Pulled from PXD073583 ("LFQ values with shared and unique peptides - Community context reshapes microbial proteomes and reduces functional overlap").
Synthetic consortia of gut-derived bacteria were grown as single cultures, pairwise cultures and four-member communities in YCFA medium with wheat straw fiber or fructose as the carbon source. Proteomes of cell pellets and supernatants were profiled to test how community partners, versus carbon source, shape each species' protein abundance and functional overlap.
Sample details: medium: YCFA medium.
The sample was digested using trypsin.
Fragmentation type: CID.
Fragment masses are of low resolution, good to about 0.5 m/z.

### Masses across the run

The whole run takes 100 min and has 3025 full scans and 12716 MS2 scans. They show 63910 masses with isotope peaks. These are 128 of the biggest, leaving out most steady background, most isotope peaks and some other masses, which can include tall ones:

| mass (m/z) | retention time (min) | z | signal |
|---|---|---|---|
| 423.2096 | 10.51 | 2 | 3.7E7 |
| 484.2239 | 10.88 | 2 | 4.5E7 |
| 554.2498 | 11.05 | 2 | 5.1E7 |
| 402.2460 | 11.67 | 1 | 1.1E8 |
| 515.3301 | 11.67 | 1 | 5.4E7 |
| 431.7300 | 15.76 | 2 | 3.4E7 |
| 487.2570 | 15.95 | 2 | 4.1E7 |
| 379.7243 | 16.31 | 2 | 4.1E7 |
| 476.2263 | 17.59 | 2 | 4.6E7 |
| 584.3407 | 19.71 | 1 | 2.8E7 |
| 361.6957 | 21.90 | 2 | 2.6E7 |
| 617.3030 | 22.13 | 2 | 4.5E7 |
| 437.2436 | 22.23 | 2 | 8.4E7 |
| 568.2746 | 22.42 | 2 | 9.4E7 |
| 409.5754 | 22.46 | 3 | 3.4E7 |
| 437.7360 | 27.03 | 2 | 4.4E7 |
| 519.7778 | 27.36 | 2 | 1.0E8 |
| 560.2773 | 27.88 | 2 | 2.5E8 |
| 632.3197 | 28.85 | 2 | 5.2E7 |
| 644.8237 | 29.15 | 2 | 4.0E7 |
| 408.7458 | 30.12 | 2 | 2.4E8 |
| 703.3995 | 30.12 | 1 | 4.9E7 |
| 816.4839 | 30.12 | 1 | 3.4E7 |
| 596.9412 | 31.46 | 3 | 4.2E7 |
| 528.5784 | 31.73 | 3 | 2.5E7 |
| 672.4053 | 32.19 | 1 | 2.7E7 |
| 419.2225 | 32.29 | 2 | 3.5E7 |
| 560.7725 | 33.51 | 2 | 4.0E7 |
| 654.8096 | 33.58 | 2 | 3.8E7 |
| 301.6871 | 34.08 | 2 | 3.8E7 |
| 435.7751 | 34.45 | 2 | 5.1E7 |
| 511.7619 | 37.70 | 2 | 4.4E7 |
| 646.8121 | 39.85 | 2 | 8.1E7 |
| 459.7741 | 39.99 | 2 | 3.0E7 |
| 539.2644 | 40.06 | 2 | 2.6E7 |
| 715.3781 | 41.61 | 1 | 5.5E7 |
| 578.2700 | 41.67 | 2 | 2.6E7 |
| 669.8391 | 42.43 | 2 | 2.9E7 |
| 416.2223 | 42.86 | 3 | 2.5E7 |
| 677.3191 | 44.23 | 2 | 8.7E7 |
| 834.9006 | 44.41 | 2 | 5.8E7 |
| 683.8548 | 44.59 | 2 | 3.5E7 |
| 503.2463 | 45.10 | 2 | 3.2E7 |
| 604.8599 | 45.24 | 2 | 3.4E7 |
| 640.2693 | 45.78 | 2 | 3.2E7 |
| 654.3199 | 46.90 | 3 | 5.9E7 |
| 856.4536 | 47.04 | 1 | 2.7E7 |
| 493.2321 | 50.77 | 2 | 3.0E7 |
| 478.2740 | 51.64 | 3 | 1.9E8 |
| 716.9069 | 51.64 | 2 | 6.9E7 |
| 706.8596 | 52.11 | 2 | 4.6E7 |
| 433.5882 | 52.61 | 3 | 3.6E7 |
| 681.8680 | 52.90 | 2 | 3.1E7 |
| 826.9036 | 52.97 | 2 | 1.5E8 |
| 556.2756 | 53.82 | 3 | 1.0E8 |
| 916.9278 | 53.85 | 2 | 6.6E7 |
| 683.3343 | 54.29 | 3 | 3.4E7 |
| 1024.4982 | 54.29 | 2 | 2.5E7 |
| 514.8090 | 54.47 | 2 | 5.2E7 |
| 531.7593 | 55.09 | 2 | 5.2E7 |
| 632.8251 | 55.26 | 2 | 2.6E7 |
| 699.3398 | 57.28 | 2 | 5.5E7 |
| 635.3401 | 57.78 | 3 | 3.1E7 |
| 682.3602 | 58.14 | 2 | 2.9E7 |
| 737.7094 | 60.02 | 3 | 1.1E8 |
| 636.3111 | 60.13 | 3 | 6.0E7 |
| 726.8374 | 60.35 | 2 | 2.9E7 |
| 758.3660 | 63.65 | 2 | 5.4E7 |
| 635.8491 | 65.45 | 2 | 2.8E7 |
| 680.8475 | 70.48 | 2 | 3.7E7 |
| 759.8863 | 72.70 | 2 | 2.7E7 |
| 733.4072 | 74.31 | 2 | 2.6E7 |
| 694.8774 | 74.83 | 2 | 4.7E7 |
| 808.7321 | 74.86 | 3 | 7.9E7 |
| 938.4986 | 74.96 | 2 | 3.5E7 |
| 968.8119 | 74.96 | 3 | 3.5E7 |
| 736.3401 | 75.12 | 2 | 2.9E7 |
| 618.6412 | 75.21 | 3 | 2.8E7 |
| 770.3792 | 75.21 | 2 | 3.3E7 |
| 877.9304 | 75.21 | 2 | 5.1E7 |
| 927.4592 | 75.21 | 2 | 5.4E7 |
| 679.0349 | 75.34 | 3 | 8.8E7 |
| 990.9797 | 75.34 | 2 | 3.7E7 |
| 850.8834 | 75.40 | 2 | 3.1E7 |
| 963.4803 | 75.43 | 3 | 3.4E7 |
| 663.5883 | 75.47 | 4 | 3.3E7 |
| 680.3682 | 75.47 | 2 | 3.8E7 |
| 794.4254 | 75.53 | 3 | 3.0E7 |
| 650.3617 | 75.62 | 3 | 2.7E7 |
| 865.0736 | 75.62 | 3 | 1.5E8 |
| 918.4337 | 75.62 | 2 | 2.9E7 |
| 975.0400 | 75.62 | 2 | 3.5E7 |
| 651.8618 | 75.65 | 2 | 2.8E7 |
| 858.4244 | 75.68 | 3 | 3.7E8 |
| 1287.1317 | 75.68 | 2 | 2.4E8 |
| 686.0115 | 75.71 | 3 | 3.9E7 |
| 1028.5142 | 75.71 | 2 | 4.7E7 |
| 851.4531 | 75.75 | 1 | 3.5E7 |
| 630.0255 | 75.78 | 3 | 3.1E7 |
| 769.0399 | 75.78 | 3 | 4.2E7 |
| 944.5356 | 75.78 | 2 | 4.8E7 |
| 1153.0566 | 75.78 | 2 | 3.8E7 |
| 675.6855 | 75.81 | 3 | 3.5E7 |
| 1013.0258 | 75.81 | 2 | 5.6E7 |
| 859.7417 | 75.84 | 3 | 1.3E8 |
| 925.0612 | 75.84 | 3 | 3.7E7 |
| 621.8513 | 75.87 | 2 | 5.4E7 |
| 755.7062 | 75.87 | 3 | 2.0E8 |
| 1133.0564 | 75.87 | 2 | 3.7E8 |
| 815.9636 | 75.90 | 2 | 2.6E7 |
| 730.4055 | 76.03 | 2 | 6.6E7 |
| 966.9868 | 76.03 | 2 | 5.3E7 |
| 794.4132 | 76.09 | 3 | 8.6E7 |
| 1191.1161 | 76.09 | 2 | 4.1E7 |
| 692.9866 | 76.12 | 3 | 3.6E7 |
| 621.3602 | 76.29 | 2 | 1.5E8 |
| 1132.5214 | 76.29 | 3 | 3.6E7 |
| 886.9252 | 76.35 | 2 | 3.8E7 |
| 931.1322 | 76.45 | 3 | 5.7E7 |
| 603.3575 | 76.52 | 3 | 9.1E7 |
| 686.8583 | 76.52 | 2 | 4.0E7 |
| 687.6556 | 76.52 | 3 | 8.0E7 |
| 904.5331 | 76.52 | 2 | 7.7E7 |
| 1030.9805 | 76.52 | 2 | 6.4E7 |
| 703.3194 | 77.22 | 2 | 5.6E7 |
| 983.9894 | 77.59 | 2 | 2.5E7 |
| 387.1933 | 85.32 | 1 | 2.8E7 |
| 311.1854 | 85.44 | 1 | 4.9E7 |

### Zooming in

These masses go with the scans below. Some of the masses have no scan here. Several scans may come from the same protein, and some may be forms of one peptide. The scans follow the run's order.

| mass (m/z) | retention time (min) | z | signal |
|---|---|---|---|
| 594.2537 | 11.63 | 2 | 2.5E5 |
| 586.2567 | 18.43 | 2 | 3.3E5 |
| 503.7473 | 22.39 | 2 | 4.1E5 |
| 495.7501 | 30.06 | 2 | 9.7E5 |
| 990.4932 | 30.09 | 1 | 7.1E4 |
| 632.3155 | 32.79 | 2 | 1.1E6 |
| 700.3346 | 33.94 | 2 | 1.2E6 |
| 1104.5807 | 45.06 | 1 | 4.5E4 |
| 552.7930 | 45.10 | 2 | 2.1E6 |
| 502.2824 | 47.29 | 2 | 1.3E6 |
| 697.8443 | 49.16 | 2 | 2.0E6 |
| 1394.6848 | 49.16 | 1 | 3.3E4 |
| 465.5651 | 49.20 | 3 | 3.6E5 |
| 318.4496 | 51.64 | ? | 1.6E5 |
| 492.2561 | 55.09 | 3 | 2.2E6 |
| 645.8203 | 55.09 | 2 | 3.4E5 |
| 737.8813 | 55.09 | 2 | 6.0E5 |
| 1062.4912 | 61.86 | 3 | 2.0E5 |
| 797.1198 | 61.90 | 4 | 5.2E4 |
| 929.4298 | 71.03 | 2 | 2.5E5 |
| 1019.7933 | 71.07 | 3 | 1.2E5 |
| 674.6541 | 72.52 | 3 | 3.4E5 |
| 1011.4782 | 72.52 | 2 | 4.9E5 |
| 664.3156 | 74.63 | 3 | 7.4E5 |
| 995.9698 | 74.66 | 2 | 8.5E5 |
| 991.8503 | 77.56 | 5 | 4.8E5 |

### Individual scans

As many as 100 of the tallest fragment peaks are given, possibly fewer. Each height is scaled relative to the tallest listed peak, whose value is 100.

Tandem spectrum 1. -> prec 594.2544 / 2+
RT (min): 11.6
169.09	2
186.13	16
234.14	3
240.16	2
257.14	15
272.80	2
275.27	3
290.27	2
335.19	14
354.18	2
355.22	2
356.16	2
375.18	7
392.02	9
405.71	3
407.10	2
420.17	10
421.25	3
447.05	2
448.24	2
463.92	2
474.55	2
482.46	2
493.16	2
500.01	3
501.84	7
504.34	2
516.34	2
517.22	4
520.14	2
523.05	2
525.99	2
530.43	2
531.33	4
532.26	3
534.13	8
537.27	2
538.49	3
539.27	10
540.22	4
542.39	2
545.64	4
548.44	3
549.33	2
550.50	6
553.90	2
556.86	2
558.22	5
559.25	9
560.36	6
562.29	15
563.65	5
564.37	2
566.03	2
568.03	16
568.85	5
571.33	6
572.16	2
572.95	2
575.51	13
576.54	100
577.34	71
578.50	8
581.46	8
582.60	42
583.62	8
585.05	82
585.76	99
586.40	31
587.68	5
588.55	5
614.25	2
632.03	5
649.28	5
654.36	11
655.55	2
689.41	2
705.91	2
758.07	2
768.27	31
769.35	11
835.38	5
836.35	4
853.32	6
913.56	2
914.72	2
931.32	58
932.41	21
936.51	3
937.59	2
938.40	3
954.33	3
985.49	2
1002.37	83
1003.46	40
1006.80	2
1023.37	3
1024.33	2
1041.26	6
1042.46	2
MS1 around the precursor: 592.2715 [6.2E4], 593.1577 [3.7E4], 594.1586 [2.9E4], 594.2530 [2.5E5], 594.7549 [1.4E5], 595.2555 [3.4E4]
Identified fragments: 186.13 b2; 234.14 y2; 257.14 b3; 335.19 y3; 420.17 b4; 421.25 b4 M+1; 517.22 b5-17; 534.13 b5; 539.27 y5; 540.22 y5 M+1; 585.05 parent-18^2+; 649.28 b6; 654.36 y6; 655.55 y6 M+1; 768.27 y7; 769.35 y7 M+1; 835.38 b8-18; 853.32 b8; 931.32 y8; 932.41 y8 M+1; 954.33 b9; 1002.37 y9; 1003.46 y9 M+1; 1023.37 b10-18
ID: GQAYNDGM(ox)TSK
Confidence: 99%

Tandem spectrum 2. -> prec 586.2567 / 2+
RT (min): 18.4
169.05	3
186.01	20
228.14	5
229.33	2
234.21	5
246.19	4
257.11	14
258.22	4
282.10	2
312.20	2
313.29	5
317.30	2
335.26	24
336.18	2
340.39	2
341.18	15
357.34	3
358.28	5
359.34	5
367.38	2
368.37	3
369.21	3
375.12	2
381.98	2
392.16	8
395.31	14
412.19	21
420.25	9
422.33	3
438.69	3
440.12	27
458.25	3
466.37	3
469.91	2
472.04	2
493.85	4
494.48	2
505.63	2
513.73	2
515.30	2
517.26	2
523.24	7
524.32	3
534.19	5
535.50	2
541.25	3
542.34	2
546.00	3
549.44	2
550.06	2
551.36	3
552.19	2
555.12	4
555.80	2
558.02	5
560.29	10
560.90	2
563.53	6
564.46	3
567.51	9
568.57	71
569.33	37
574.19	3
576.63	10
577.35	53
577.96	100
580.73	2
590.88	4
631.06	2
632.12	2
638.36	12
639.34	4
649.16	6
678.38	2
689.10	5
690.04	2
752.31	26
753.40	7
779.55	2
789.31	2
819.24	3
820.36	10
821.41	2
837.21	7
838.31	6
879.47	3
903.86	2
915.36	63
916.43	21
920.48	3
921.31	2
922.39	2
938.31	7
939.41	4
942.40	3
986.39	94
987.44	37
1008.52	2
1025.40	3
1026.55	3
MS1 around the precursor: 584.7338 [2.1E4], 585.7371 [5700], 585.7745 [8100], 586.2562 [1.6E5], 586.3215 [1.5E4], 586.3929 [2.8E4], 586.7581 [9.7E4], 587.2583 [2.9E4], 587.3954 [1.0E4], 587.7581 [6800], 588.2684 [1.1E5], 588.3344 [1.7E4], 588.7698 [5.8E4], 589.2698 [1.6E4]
Compared with scan 1, the neutral mass is about 16.00 Da lighter. Shared peaks include that scan's b2, b3, b4, b5, b6, y2 and y3. Shifted by that mass: scan 1's b9 to 938.31, y5 to 523.24, y6 to 638.36, y7 to 752.31, y8 to 915.36.
Identified fragments: 169.05 b2-17; 186.01 b2; 234.21 y2; 257.11 b3; 335.26 y3; 392.16 a4; 420.25 b4; 466.37 y4; 517.26 b5-17; 523.24 y5; 524.32 y5 M+1; 534.19 b5; 577.35 parent-18^2+; 632.12 b6-17; 638.36 y6; 639.34 y6 M+1; 649.16 b6; 752.31 y7; 753.40 y7 M+1; 819.24 b8-18; 820.36 b8-17; 821.41 b8-17 M+1; 915.36 y8; 916.43 y8 M+1; 938.31 b9; 939.41 b9 M+1; 986.39 y9; 987.44 y9 M+1; 1025.40 b10
ID: GQAYNDGMTSK
Confidence: 99%

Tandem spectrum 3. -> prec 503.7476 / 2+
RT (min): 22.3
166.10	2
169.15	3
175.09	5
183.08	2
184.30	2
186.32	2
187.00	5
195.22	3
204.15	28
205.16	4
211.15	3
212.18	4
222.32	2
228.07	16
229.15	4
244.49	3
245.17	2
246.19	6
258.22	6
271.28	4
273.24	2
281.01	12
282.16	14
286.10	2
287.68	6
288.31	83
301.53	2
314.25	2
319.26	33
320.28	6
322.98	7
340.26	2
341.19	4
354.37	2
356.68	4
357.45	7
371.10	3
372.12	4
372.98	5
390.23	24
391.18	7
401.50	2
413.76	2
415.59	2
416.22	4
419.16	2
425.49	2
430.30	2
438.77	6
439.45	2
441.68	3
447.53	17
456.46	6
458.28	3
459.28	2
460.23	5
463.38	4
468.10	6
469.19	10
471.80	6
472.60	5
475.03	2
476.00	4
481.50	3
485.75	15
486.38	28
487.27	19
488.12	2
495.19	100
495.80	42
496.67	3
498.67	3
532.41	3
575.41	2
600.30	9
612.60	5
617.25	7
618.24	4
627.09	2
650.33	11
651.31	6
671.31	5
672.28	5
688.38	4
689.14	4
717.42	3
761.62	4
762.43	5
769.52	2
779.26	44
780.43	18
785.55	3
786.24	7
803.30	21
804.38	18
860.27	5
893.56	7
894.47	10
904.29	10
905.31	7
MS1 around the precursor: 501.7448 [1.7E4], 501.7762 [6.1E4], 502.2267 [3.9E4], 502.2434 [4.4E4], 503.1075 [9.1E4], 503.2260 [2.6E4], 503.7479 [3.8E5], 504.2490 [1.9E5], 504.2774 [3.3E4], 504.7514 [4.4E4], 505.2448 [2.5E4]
Identified fragments: 204.15 y2; 211.15 b2-17; 228.07 b2; 319.26 y3; 390.23 y4; 391.18 y4 M+1; 447.53 y8^2+; 486.38 b4-18 or y5-17; 495.19 parent-18^2+; 600.30 b5-17; 617.25 b5; 650.33 y6; 651.31 y6 M+1; 671.31 b6-17; 688.38 b6; 779.26 y7; 780.43 y7 M+1; 803.30 b7
ID: LNEM(ox)IADGK
Confidence: 99%

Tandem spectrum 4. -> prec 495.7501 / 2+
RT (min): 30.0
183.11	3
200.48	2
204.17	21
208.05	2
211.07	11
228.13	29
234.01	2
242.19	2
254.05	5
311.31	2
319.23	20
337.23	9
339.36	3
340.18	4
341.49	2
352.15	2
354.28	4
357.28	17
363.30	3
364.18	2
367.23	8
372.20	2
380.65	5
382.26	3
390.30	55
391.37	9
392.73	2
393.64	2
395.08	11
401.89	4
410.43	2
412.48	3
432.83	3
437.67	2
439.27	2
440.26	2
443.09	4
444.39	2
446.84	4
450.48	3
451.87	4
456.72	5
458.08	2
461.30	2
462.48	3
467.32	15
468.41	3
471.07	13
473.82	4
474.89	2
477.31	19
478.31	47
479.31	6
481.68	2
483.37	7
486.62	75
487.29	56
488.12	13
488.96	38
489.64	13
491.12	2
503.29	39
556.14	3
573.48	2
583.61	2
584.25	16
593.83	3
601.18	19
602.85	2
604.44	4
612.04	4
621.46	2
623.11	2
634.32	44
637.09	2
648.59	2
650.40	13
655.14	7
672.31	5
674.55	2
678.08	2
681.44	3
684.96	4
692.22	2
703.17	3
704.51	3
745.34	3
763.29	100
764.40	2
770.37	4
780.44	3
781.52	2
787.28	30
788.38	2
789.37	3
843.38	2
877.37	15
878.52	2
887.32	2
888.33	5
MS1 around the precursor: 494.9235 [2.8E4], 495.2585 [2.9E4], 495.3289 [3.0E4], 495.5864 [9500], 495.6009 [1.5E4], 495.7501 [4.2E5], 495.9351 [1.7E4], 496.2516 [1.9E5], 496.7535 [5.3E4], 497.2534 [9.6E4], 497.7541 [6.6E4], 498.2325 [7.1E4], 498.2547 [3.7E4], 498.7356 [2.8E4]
Against scan 3, this peptide measures about 16.00 Da lighter. The peaks in common include that scan's b2, y2, y3 and y4. Moved by the same mass: scan 3's b5 to 601.18, b6 to 672.31, b7 to 787.28, y6 to 634.32, y7 to 763.29.
Identified fragments: 204.17 y2; 211.07 b2-17; 228.13 b2; 319.23 y3; 340.18 b3-17; 357.28 b3; 390.30 y4; 391.37 y4 M+1; 471.07 b4-17; 486.62 parent-18^2+; 503.29 y5; 584.25 b5-17; 601.18 b5; 634.32 y6; 672.31 b6; 745.34 y7-18; 763.29 y7; 764.40 y7 M+1; 770.37 b7-17; 787.28 b7; 788.38 b7 M+1; 877.37 y8; 878.52 y8 M+1
ID: LNEMIADGK
Confidence: 99%

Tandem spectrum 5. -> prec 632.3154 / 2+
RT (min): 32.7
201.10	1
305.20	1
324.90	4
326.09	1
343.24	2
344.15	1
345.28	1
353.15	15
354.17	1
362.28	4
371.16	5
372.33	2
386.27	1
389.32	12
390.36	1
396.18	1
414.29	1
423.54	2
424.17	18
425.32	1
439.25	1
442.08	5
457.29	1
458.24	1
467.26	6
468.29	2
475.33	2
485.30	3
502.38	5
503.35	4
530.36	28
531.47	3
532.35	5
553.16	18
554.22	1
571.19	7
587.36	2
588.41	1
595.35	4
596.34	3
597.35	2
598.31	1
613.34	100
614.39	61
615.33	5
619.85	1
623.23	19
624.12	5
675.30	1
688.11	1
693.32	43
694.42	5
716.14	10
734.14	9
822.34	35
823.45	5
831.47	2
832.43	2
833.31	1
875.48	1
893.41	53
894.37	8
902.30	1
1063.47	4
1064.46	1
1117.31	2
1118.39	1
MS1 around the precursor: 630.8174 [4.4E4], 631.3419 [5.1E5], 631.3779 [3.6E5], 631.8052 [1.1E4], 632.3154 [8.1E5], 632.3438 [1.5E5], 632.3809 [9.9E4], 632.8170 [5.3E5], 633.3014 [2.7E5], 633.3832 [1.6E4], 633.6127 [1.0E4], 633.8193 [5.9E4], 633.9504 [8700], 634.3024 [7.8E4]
Identified fragments: 343.24 a4; 353.15 b4-18; 354.17 b4-18 M+1; 362.28 y4; 371.16 b4; 424.17 b5-18; 425.32 b5-18 M+1; 442.08 b5; 530.36 y6; 531.47 y6 M+1; 532.35 y11^2+; 553.16 b6-18; 554.22 b6-18 M+1; 571.19 b6; 623.23 parent-18^2+; 693.32 y7; 694.42 y7 M+1; 734.14 b7; 822.34 y8; 823.45 y8 M+1; 893.41 y9; 894.37 y9 M+1; 1063.47 y11; 1064.46 y11 M+1
ID: EAGLAEYPAGGTK
Confidence: 99%

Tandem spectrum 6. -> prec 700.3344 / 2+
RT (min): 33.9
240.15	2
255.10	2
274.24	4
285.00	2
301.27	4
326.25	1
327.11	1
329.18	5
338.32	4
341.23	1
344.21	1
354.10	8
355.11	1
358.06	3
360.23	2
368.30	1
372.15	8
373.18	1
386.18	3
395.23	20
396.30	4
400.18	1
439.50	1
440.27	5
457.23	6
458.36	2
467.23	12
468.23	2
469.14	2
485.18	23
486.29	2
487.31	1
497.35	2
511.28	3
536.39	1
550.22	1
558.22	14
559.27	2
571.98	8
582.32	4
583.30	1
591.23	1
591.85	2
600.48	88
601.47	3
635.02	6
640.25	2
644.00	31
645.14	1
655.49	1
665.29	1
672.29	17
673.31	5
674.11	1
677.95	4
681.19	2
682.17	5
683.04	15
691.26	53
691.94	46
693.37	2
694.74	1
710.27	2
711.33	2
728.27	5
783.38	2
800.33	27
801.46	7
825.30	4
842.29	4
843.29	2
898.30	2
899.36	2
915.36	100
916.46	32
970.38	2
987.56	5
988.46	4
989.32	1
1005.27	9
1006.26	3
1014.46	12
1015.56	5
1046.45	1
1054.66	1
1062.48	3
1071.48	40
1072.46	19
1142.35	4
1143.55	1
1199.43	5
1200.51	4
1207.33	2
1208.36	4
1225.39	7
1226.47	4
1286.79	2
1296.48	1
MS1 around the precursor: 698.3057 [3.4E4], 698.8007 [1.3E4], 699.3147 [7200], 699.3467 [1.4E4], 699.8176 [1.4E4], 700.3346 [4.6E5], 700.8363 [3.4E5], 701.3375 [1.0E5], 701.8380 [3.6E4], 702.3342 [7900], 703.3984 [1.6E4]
Identified fragments: 301.27 a4; 329.18 b4; 386.18 b5; 395.23 y3; 396.30 y3 M+1; 457.23 a6; 467.23 b6-18; 468.23 b6-18 M+1; 485.18 b6; 486.29 b6 M+1; 558.22 y4; 559.27 y4 M+1; 582.32 b7-18; 583.30 b7-18 M+1; 600.48 y11^2+; 644.00 y12^2+; 672.29 y5; 673.31 y5 M+1; 691.26 parent-18^2+; 710.27 b8-18; 728.27 b8; 800.33 y6; 801.46 y6 M+1; 825.30 b9-17; 842.29 b9; 843.29 b9 M+1; 898.30 y7-17; 915.36 y7; 916.46 y7 M+1; 987.56 b10-18; 1005.27 b10; 1006.26 b10 M+1; 1014.46 y8; 1015.56 y8 M+1; 1062.48 b11; 1071.48 y9; 1072.46 y9 M+1; 1199.43 y11; 1200.51 y11 M+1; 1225.39 b12; 1226.47 b12 M+1
ID: ISGAGVDQNYGYR
Confidence: 99%

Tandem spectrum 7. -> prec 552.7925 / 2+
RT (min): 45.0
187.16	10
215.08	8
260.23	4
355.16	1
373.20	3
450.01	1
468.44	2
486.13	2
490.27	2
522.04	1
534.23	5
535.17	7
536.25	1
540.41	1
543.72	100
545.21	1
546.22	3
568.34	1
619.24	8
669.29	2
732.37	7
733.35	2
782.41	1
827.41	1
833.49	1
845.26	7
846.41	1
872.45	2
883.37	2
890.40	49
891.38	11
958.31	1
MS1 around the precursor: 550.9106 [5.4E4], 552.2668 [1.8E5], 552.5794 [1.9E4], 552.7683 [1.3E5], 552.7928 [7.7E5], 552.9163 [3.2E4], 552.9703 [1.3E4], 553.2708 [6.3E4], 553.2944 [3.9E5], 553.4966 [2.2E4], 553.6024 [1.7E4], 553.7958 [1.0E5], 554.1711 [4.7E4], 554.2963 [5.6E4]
Identified fragments: 187.16 a2; 215.08 b2; 260.23 y2; 373.20 b4; 486.13 b5; 543.72 parent-18^2+; 619.24 y5; 732.37 y6; 733.35 y6 M+1; 845.26 b8; 846.41 b8 M+1; 872.45 y8-18; 890.40 y8; 891.38 y8 M+1
ID: TLGTIEDDIK
Confidence: 99%

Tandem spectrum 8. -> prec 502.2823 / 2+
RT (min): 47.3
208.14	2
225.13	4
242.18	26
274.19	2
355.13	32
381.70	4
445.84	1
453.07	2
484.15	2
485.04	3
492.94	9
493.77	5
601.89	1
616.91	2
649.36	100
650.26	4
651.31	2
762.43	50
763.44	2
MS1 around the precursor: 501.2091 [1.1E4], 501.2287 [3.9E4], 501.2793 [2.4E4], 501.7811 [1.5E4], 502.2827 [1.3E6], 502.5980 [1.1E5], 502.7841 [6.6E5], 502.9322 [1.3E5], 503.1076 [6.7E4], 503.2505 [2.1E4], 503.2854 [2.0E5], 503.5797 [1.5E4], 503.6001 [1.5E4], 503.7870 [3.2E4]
Identified fragments: 225.13 b2-17; 242.18 b2; 355.13 b3; 381.70 y6^2+; 492.94 parent-18^2+; 649.36 y5; 650.26 y5 M+1; 762.43 y6; 763.44 y6 M+1
ID: LQIPVYDR
Confidence: 99%

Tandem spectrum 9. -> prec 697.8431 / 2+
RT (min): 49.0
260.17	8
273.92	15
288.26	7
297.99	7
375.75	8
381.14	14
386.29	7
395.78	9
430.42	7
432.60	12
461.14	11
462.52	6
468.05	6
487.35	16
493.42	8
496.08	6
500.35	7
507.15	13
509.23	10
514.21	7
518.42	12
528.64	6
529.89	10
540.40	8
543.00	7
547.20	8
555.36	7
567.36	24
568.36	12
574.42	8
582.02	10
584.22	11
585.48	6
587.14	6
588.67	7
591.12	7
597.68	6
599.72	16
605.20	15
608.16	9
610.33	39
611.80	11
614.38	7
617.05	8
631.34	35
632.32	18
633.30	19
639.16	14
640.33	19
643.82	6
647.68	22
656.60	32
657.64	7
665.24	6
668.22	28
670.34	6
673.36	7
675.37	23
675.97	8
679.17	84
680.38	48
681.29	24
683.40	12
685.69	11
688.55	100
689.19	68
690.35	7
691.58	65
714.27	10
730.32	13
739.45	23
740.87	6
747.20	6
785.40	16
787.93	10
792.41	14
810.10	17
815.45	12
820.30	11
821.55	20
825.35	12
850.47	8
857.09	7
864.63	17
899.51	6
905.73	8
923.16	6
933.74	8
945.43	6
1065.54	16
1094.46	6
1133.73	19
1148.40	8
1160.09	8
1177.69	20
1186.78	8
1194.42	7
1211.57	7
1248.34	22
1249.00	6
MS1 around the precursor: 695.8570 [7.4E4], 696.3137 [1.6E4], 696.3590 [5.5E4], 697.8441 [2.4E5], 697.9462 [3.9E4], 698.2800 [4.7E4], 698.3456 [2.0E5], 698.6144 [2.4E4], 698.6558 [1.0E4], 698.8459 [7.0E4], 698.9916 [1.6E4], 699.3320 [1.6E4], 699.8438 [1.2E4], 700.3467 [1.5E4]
Identified fragments: 381.14 y3; 496.08 y4; 567.36 b6-18; 568.36 b6-18 M+1; 585.48 b6; 610.33 y6; 656.60 b7; 657.64 b7 M+1; 688.55 parent-18^2+; 739.45 y7; 785.40 b8; 792.41 y8-18; 899.51 b10; 1065.54 y11; 1177.69 b12
ID: SLEAAIAEGGDYAK
Confidence: 99%

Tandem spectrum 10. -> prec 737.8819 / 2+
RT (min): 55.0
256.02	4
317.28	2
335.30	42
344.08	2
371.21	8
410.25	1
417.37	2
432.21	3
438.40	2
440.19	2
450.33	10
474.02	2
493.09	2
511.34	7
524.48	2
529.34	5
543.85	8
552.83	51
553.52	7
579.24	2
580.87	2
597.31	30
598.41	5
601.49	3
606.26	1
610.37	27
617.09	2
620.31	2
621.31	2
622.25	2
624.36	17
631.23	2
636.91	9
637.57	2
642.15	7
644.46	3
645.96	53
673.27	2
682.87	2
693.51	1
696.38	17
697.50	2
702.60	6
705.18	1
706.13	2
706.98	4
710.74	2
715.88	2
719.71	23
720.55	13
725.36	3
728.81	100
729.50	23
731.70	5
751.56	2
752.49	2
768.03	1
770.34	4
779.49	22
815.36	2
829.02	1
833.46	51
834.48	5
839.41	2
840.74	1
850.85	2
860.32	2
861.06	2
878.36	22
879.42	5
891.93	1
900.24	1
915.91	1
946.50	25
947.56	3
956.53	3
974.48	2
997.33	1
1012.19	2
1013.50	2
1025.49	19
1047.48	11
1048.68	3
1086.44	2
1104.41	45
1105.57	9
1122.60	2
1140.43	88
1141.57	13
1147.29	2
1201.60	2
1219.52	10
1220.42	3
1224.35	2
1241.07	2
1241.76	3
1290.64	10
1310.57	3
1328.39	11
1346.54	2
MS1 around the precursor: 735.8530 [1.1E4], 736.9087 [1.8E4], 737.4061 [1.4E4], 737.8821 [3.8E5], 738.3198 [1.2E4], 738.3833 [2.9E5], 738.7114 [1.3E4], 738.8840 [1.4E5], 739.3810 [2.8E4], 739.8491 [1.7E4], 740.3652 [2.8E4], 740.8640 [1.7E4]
Identified fragments: 256.02 b3; 335.30 y3; 371.21 b4; 432.21 y4-18; 450.33 y4; 511.34 b6-18; 529.34 b6; 552.83 y10^2+; 579.24 y5-18; 597.31 y5; 598.41 y5 M+1; 610.37 y11^2+; 624.36 b7-18; 636.91 y12-18^2+; 642.15 b7; 645.96 y12^2+; 696.38 y6; 697.50 y6 M+1; 702.60 y13^2+; 728.81 parent-18^2+; 779.49 b8; 815.36 y7-18; 833.46 y7; 834.48 y7 M+1; 878.36 b9; 879.42 b9 M+1; 946.50 y8; 947.56 y8 M+1; 1025.49 b10; 1047.48 y9; 1086.44 y10-18; 1104.41 y10; 1105.57 y10 M+1; 1140.43 b11; 1141.57 b11 M+1; 1201.60 y11-18; 1219.52 y11; 1220.42 y11 M+1; 1241.76 b12; 1290.64 y12; 1310.57 b13-18
ID: ALADGTLHVFDTSK
Confidence: 99%

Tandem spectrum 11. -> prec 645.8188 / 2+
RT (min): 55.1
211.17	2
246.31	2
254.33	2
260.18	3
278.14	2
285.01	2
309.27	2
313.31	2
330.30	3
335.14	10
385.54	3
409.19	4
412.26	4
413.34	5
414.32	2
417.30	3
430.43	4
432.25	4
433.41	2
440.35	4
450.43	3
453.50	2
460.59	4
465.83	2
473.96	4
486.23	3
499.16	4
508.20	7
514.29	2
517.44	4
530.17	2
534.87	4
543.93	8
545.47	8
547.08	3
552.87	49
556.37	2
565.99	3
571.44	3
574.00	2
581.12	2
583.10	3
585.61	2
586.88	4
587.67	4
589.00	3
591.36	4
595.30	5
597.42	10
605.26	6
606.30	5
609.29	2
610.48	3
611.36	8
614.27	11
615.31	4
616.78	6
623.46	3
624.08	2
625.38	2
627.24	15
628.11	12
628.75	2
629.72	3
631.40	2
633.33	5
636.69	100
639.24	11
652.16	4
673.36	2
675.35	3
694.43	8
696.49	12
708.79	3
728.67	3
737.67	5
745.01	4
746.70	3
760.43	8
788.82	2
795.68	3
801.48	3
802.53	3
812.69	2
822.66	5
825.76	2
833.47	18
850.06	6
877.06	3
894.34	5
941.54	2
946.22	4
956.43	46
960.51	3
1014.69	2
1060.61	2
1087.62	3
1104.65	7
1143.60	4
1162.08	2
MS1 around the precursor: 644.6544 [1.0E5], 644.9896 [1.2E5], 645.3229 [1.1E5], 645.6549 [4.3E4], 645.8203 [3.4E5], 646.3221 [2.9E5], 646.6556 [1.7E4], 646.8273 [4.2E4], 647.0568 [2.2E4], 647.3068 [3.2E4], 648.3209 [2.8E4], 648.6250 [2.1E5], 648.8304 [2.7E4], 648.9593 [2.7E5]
Relative to scan 10, this peptide measures about 184.13 Da lighter. The two peak together, so the shorter may have broken off the longer in the ion source. The peaks in common include scan 10's y3, y4, y5, y6, y7, y10 and y10^2+. Shifted by that mass: scan 10's b8 to 595.30 (b6 here), b9 to 694.43 (b7 here), b11 to 956.43 (b9 here).
Identified fragments: 335.14 y3; 432.25 y4-18; 440.35 b5-18; 450.43 y4; 552.87 y10^2+; 595.30 b6; 597.42 y5; 636.69 parent-18^2+; 694.43 b7; 696.49 y6; 833.47 y7; 956.43 b9; 1087.62 y10-17; 1104.65 y10
ID: ADGTLHVFDTSK
Confidence: 99%

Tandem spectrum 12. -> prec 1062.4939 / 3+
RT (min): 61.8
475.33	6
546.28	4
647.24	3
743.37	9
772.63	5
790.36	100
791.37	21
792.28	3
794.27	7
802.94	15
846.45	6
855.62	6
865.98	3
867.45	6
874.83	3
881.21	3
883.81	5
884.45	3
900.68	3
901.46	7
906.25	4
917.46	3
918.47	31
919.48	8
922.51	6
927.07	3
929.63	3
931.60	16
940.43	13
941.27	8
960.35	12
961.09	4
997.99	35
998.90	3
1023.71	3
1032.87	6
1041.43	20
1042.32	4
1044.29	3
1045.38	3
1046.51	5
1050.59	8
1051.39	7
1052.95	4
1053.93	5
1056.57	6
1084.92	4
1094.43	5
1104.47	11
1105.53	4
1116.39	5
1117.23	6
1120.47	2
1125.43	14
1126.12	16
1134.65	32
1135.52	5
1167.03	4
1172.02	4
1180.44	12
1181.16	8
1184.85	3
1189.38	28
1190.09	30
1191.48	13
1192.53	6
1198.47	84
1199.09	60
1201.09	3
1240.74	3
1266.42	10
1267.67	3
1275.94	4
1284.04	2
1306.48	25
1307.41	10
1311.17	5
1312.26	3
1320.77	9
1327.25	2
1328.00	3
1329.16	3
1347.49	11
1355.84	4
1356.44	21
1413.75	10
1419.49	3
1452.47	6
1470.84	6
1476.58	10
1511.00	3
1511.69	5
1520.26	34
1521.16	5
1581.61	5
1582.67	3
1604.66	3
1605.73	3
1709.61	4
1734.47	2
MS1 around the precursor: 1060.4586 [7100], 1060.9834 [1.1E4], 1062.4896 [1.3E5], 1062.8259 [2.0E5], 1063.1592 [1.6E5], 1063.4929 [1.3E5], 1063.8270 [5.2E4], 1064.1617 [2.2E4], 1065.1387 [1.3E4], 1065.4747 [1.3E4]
Identified fragments: 546.28 y5; 790.36 y7; 794.27 b8; 802.94 y15^2+; 867.45 y16^2+; 883.81 b20^2+; 918.47 y8; 919.48 y8 M+1; 931.60 b21-18^2+; 940.43 b21^2+; 960.35 y18^2+; 997.99 b22^2+; 1041.43 b23^2+; 1046.51 y20^2+; 1094.43 b12; 1104.47 y9; 1105.53 y9 M+1; 1125.43 b24-18^2+; 1134.65 b24^2+; 1189.38 b25-18^2+; 1191.48 y10; 1192.53 y10 M+1; 1198.47 b25^2+; 1266.42 b14; 1306.48 y11; 1307.41 y11 M+1; 1320.77 b27^2+; 1347.49 b28-17^2+ or b28-18^2+; 1356.44 b28^2+; 1413.75 b29^2+; 1452.47 b16; 1476.58 y13; 1520.26 b31^2+; 1581.61 b17; 1582.67 b17 M+1; 1604.66 y15; 1605.73 y15 M+1; 1709.61 b19
ID: KTDTSSSSGGGETASVEGAGIDSWQPFADNVK
Confidence: 99%

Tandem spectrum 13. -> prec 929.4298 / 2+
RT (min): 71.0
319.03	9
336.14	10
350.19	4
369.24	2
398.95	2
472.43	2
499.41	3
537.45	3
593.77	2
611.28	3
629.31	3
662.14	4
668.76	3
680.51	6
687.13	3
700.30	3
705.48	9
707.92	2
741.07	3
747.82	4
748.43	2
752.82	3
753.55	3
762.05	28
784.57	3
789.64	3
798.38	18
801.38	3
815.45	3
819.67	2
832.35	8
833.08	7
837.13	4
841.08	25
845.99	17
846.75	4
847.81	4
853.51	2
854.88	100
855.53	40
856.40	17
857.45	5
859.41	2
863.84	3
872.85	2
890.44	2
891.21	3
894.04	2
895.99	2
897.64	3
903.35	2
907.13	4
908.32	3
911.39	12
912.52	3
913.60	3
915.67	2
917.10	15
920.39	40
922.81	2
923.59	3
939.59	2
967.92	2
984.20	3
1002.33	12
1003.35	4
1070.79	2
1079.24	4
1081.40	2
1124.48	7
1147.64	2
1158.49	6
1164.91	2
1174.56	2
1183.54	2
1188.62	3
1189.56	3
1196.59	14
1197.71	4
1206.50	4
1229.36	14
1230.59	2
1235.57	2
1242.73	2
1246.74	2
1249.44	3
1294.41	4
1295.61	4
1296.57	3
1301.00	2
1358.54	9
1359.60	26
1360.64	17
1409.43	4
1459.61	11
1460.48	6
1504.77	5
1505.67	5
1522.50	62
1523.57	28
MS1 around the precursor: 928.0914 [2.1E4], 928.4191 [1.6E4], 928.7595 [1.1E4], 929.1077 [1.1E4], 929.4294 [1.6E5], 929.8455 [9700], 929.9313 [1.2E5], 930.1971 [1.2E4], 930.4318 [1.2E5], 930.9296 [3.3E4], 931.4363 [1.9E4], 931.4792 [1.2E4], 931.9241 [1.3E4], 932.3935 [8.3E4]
Identified fragments: nothing assigned
ID: no reliable match

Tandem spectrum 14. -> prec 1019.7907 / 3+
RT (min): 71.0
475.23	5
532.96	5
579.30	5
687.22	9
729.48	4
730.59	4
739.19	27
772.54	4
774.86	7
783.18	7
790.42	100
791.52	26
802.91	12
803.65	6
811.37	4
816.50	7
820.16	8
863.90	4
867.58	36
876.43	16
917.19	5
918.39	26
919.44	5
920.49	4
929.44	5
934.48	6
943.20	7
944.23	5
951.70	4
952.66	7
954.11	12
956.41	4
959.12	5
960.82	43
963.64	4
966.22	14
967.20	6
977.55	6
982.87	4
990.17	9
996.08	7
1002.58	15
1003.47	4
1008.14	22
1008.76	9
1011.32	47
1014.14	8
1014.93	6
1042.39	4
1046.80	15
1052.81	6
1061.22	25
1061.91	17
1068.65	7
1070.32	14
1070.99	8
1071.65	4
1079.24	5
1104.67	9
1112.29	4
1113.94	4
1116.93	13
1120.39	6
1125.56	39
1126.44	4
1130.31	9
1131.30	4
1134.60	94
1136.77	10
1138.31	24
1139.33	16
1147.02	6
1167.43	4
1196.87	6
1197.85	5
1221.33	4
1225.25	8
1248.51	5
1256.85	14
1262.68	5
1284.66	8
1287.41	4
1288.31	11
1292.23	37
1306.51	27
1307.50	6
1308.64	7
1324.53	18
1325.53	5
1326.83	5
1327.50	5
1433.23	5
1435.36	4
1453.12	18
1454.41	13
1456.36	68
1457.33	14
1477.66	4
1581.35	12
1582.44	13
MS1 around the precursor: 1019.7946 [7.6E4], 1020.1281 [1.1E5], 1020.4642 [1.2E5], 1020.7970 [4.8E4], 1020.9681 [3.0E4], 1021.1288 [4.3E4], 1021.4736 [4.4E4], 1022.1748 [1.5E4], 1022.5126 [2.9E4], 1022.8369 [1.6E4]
Relative to scan 12, this peptide measures about 128.11 Da lighter. Recurring here: that scan's y7, y8, y9, y11, y15^2+, y16^2+, y18^2+ and y20^2+. Moved by the same mass, divided by the ion's charge: scan 12's b12 to 966.22 (b11 here), b14 to 1138.31 (b13 here), b16 to 1324.53 (b15 here), b21^2+ to 876.43 (b20^2+ here), b24^2+ to 1070.32 (b23^2+ here).
Identified fragments: 475.23 y4; 579.30 b6; 790.42 y7; 802.91 y15^2+; 820.16 b19^2+ or b10-17; 867.58 y16^2+; 876.43 b20^2+; 918.39 y8; 919.44 y8 M+1; 960.82 y18^2+; 966.22 b11; 967.20 b11 M+1; 996.08 y19^2+; 1046.80 y20^2+; 1070.32 b23^2+; 1104.67 y9; 1120.39 b13-18; 1125.56 b24-18^2+; 1134.60 b24^2+; 1138.31 b13; 1139.33 b13 M+1; 1225.25 b14; 1256.85 b26^2+; 1292.23 b27^2+; 1306.51 y11; 1307.50 y11 M+1; 1324.53 b15; 1325.53 b15 M+1; 1456.36 b30^2+
ID: TDTSSSSGGGETASVEGAGIDSWQPFADNVK
Confidence: 99%

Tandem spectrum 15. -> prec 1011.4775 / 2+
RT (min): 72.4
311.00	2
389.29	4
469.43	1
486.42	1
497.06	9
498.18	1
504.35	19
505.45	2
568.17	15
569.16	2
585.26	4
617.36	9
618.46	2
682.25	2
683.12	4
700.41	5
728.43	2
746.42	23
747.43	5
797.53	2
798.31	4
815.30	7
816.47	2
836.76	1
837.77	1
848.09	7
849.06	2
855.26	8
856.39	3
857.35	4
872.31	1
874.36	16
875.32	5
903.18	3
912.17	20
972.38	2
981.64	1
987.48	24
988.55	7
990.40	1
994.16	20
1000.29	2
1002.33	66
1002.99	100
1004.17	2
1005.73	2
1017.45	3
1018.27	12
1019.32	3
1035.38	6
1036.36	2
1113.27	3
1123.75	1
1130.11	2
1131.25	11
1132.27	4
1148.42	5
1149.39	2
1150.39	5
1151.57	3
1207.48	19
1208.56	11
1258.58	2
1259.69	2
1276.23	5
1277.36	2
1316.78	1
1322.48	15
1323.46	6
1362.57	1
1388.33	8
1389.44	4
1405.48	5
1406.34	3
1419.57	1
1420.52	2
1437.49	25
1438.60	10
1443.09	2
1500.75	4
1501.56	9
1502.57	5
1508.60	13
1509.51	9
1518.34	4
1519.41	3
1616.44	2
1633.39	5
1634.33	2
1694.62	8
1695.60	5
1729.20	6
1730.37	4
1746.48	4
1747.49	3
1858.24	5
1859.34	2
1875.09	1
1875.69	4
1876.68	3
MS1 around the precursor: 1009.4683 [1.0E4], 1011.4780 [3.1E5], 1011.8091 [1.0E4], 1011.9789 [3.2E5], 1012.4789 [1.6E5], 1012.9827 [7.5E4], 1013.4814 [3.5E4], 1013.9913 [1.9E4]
Identified fragments: 389.29 y3; 497.06 b4-17; 498.18 b4-17 M+1; 504.35 y4; 505.45 y4 M+1; 568.17 b5-17; 569.16 b5-17 M+1; 585.26 b5; 617.36 y5; 618.46 y5 M+1; 683.12 b6-17; 700.41 b6; 746.42 y6; 747.43 y6 M+1; 798.31 b7-17; 815.30 b7; 816.47 b7 M+1; 848.09 y14^2+; 855.26 b8-17; 857.35 y7-17; 872.31 b8; 874.36 y7; 875.32 y7 M+1; 912.17 y15^2+; 987.48 y8; 988.55 y8 M+1; 1002.33 parent-18^2+; 1017.45 b9-18; 1018.27 b9-17; 1019.32 b9-17 M+1; 1035.38 b9; 1036.36 b9 M+1; 1131.25 b10-17; 1132.27 b10-17 M+1; 1148.42 b10; 1149.39 b10 M+1; 1150.39 y9; 1151.57 y9 M+1; 1207.48 y10; 1208.56 y10 M+1; 1258.58 b11-18; 1322.48 y11; 1323.46 y11 M+1; 1405.48 b12; 1406.34 b12 M+1; 1437.49 y12; 1438.60 y12 M+1; 1500.75 b13-18; 1501.56 b13-17; 1502.57 b13-17 M+1; 1508.60 y13; 1509.51 y13 M+1; 1694.62 y14; 1695.60 y14 M+1
ID: QAQWADDGYLQELDLEK
Confidence: 99%

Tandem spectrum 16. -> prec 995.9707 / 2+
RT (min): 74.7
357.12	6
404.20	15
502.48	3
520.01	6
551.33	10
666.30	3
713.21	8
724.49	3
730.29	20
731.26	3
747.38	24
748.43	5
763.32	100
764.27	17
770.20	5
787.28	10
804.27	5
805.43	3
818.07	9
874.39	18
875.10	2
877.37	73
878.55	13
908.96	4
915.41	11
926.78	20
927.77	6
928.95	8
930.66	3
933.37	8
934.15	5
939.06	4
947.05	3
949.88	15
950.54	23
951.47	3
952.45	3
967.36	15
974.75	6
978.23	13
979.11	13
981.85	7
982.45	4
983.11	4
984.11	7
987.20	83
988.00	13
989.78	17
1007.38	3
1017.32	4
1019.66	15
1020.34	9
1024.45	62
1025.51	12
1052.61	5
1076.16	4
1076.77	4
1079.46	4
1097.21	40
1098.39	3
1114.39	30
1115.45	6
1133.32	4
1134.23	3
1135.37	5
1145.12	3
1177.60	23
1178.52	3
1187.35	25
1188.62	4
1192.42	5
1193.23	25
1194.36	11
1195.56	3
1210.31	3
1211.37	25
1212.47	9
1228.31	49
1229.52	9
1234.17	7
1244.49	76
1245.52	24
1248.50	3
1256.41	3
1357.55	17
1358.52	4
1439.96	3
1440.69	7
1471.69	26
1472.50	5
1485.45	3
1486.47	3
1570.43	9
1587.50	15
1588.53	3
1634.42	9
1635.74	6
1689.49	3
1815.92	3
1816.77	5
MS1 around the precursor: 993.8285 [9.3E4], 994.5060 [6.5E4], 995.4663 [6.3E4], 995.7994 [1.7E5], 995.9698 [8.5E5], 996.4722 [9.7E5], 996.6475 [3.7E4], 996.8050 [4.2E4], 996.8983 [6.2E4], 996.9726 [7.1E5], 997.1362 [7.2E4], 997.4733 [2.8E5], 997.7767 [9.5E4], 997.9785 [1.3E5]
Identified fragments: 357.12 b3; 404.20 y3; 551.33 y4; 666.30 y5; 730.29 b6-17; 731.26 b6-17 M+1; 747.38 b6; 748.43 b6 M+1; 763.32 y6; 764.27 y6 M+1; 787.28 b7-17; 804.27 b7; 805.43 b7 M+1; 818.07 y13^2+; 874.39 y14^2+; 877.37 y7; 878.55 y7 M+1; 939.06 y15^2+; 967.36 b8; 987.20 parent-18^2+; 1007.38 y8-17; 1024.45 y8; 1025.51 y8 M+1; 1114.39 b9; 1115.45 b9 M+1; 1187.35 y9; 1228.31 b10; 1244.49 y10; 1245.52 y10 M+1; 1357.55 y11; 1358.52 y11 M+1; 1440.69 b12; 1471.69 y12; 1472.50 y12 M+1; 1816.77 b15
ID: NELYNLGYFNPDFTQR
Confidence: 99%

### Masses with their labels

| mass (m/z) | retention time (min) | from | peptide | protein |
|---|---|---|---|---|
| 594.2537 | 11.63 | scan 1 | GQAYNDGM(ox)TSK | Putative aldouronate transport system substrate-binding protein (A0A1M6B2Y1) |
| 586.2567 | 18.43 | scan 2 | GQAYNDGMTSK | Putative aldouronate transport system substrate-binding protein (A0A1M6B2Y1) |
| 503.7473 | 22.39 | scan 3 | LNEM(ox)IADGK | Basic membrane protein A (A0A1M5YUZ2) |
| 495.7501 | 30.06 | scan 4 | LNEMIADGK | Basic membrane protein A (A0A1M5YUZ2) |
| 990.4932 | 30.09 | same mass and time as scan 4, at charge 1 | LNEMIADGK | Basic membrane protein A (A0A1M5YUZ2) |
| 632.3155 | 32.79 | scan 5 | EAGLAEYPAGGTK | Putative aldouronate transport system substrate-binding protein (A0A1M6B2Y1) |
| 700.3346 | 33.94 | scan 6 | ISGAGVDQNYGYR | Putative aldouronate transport system substrate-binding protein (A0A1M6B2Y1) |
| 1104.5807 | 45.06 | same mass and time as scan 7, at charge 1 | TLGTIEDDIK | Putative aldouronate transport system substrate-binding protein (A0A1M6B2Y1) |
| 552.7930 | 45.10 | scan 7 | TLGTIEDDIK | Putative aldouronate transport system substrate-binding protein (A0A1M6B2Y1) |
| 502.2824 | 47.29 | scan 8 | LQIPVYDR | Putative aldouronate transport system substrate-binding protein (A0A1M6B2Y1) |
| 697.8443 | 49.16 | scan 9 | SLEAAIAEGGDYAK | Basic membrane protein A (A0A1M5YUZ2) |
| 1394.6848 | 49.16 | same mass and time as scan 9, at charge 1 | SLEAAIAEGGDYAK | Basic membrane protein A (A0A1M5YUZ2) |
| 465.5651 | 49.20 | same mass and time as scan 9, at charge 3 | SLEAAIAEGGDYAK | Basic membrane protein A (A0A1M5YUZ2) |
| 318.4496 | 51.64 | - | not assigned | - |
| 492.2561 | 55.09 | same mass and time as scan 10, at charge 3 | ALADGTLHVFDTSK | Basic membrane protein A (A0A1M5YUZ2) |
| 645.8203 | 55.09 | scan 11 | ADGTLHVFDTSK | Basic membrane protein A (A0A1M5YUZ2) |
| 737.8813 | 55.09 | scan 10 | ALADGTLHVFDTSK | Basic membrane protein A (A0A1M5YUZ2) |
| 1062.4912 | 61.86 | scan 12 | KTDTSSSSGGGETASVEGAGIDSWQPFADNVK | Putative aldouronate transport system substrate-binding protein (A0A1M6B2Y1) |
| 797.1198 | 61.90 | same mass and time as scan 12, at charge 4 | KTDTSSSSGGGETASVEGAGIDSWQPFADNVK | Putative aldouronate transport system substrate-binding protein (A0A1M6B2Y1) |
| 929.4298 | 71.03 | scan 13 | not assigned | - |
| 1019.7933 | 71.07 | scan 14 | TDTSSSSGGGETASVEGAGIDSWQPFADNVK | Putative aldouronate transport system substrate-binding protein (A0A1M6B2Y1) |
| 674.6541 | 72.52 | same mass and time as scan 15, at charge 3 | QAQWADDGYLQELDLEK | Putative aldouronate transport system substrate-binding protein (A0A1M6B2Y1) |
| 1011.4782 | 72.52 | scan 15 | QAQWADDGYLQELDLEK | Putative aldouronate transport system substrate-binding protein (A0A1M6B2Y1) |
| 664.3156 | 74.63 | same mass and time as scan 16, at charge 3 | NELYNLGYFNPDFTQR | Putative aldouronate transport system substrate-binding protein (A0A1M6B2Y1) |
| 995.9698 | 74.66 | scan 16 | NELYNLGYFNPDFTQR | Putative aldouronate transport system substrate-binding protein (A0A1M6B2Y1) |
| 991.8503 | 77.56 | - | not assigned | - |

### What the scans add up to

- Scans 1, 2, 5, 6, 7, 8, 12, 14, 15 and 16: 9 peptides of Putative aldouronate transport system substrate-binding protein (SAMN02745229_03075, A0A1M6B2Y1, Butyrivibrio fibrisolvens). These scans cover residues 49-88, 150-166, 241-266, 299-314, 467-476 and 572-582 of its 584 residues.
- Scans 3, 4, 9, 10 and 11: 4 peptides of Basic membrane protein A (SAMN02745229_01754, A0A1M5YUZ2, Butyrivibrio fibrisolvens). These scans cover residues 180-188, 353-366 and 373-386 of its 419 residues.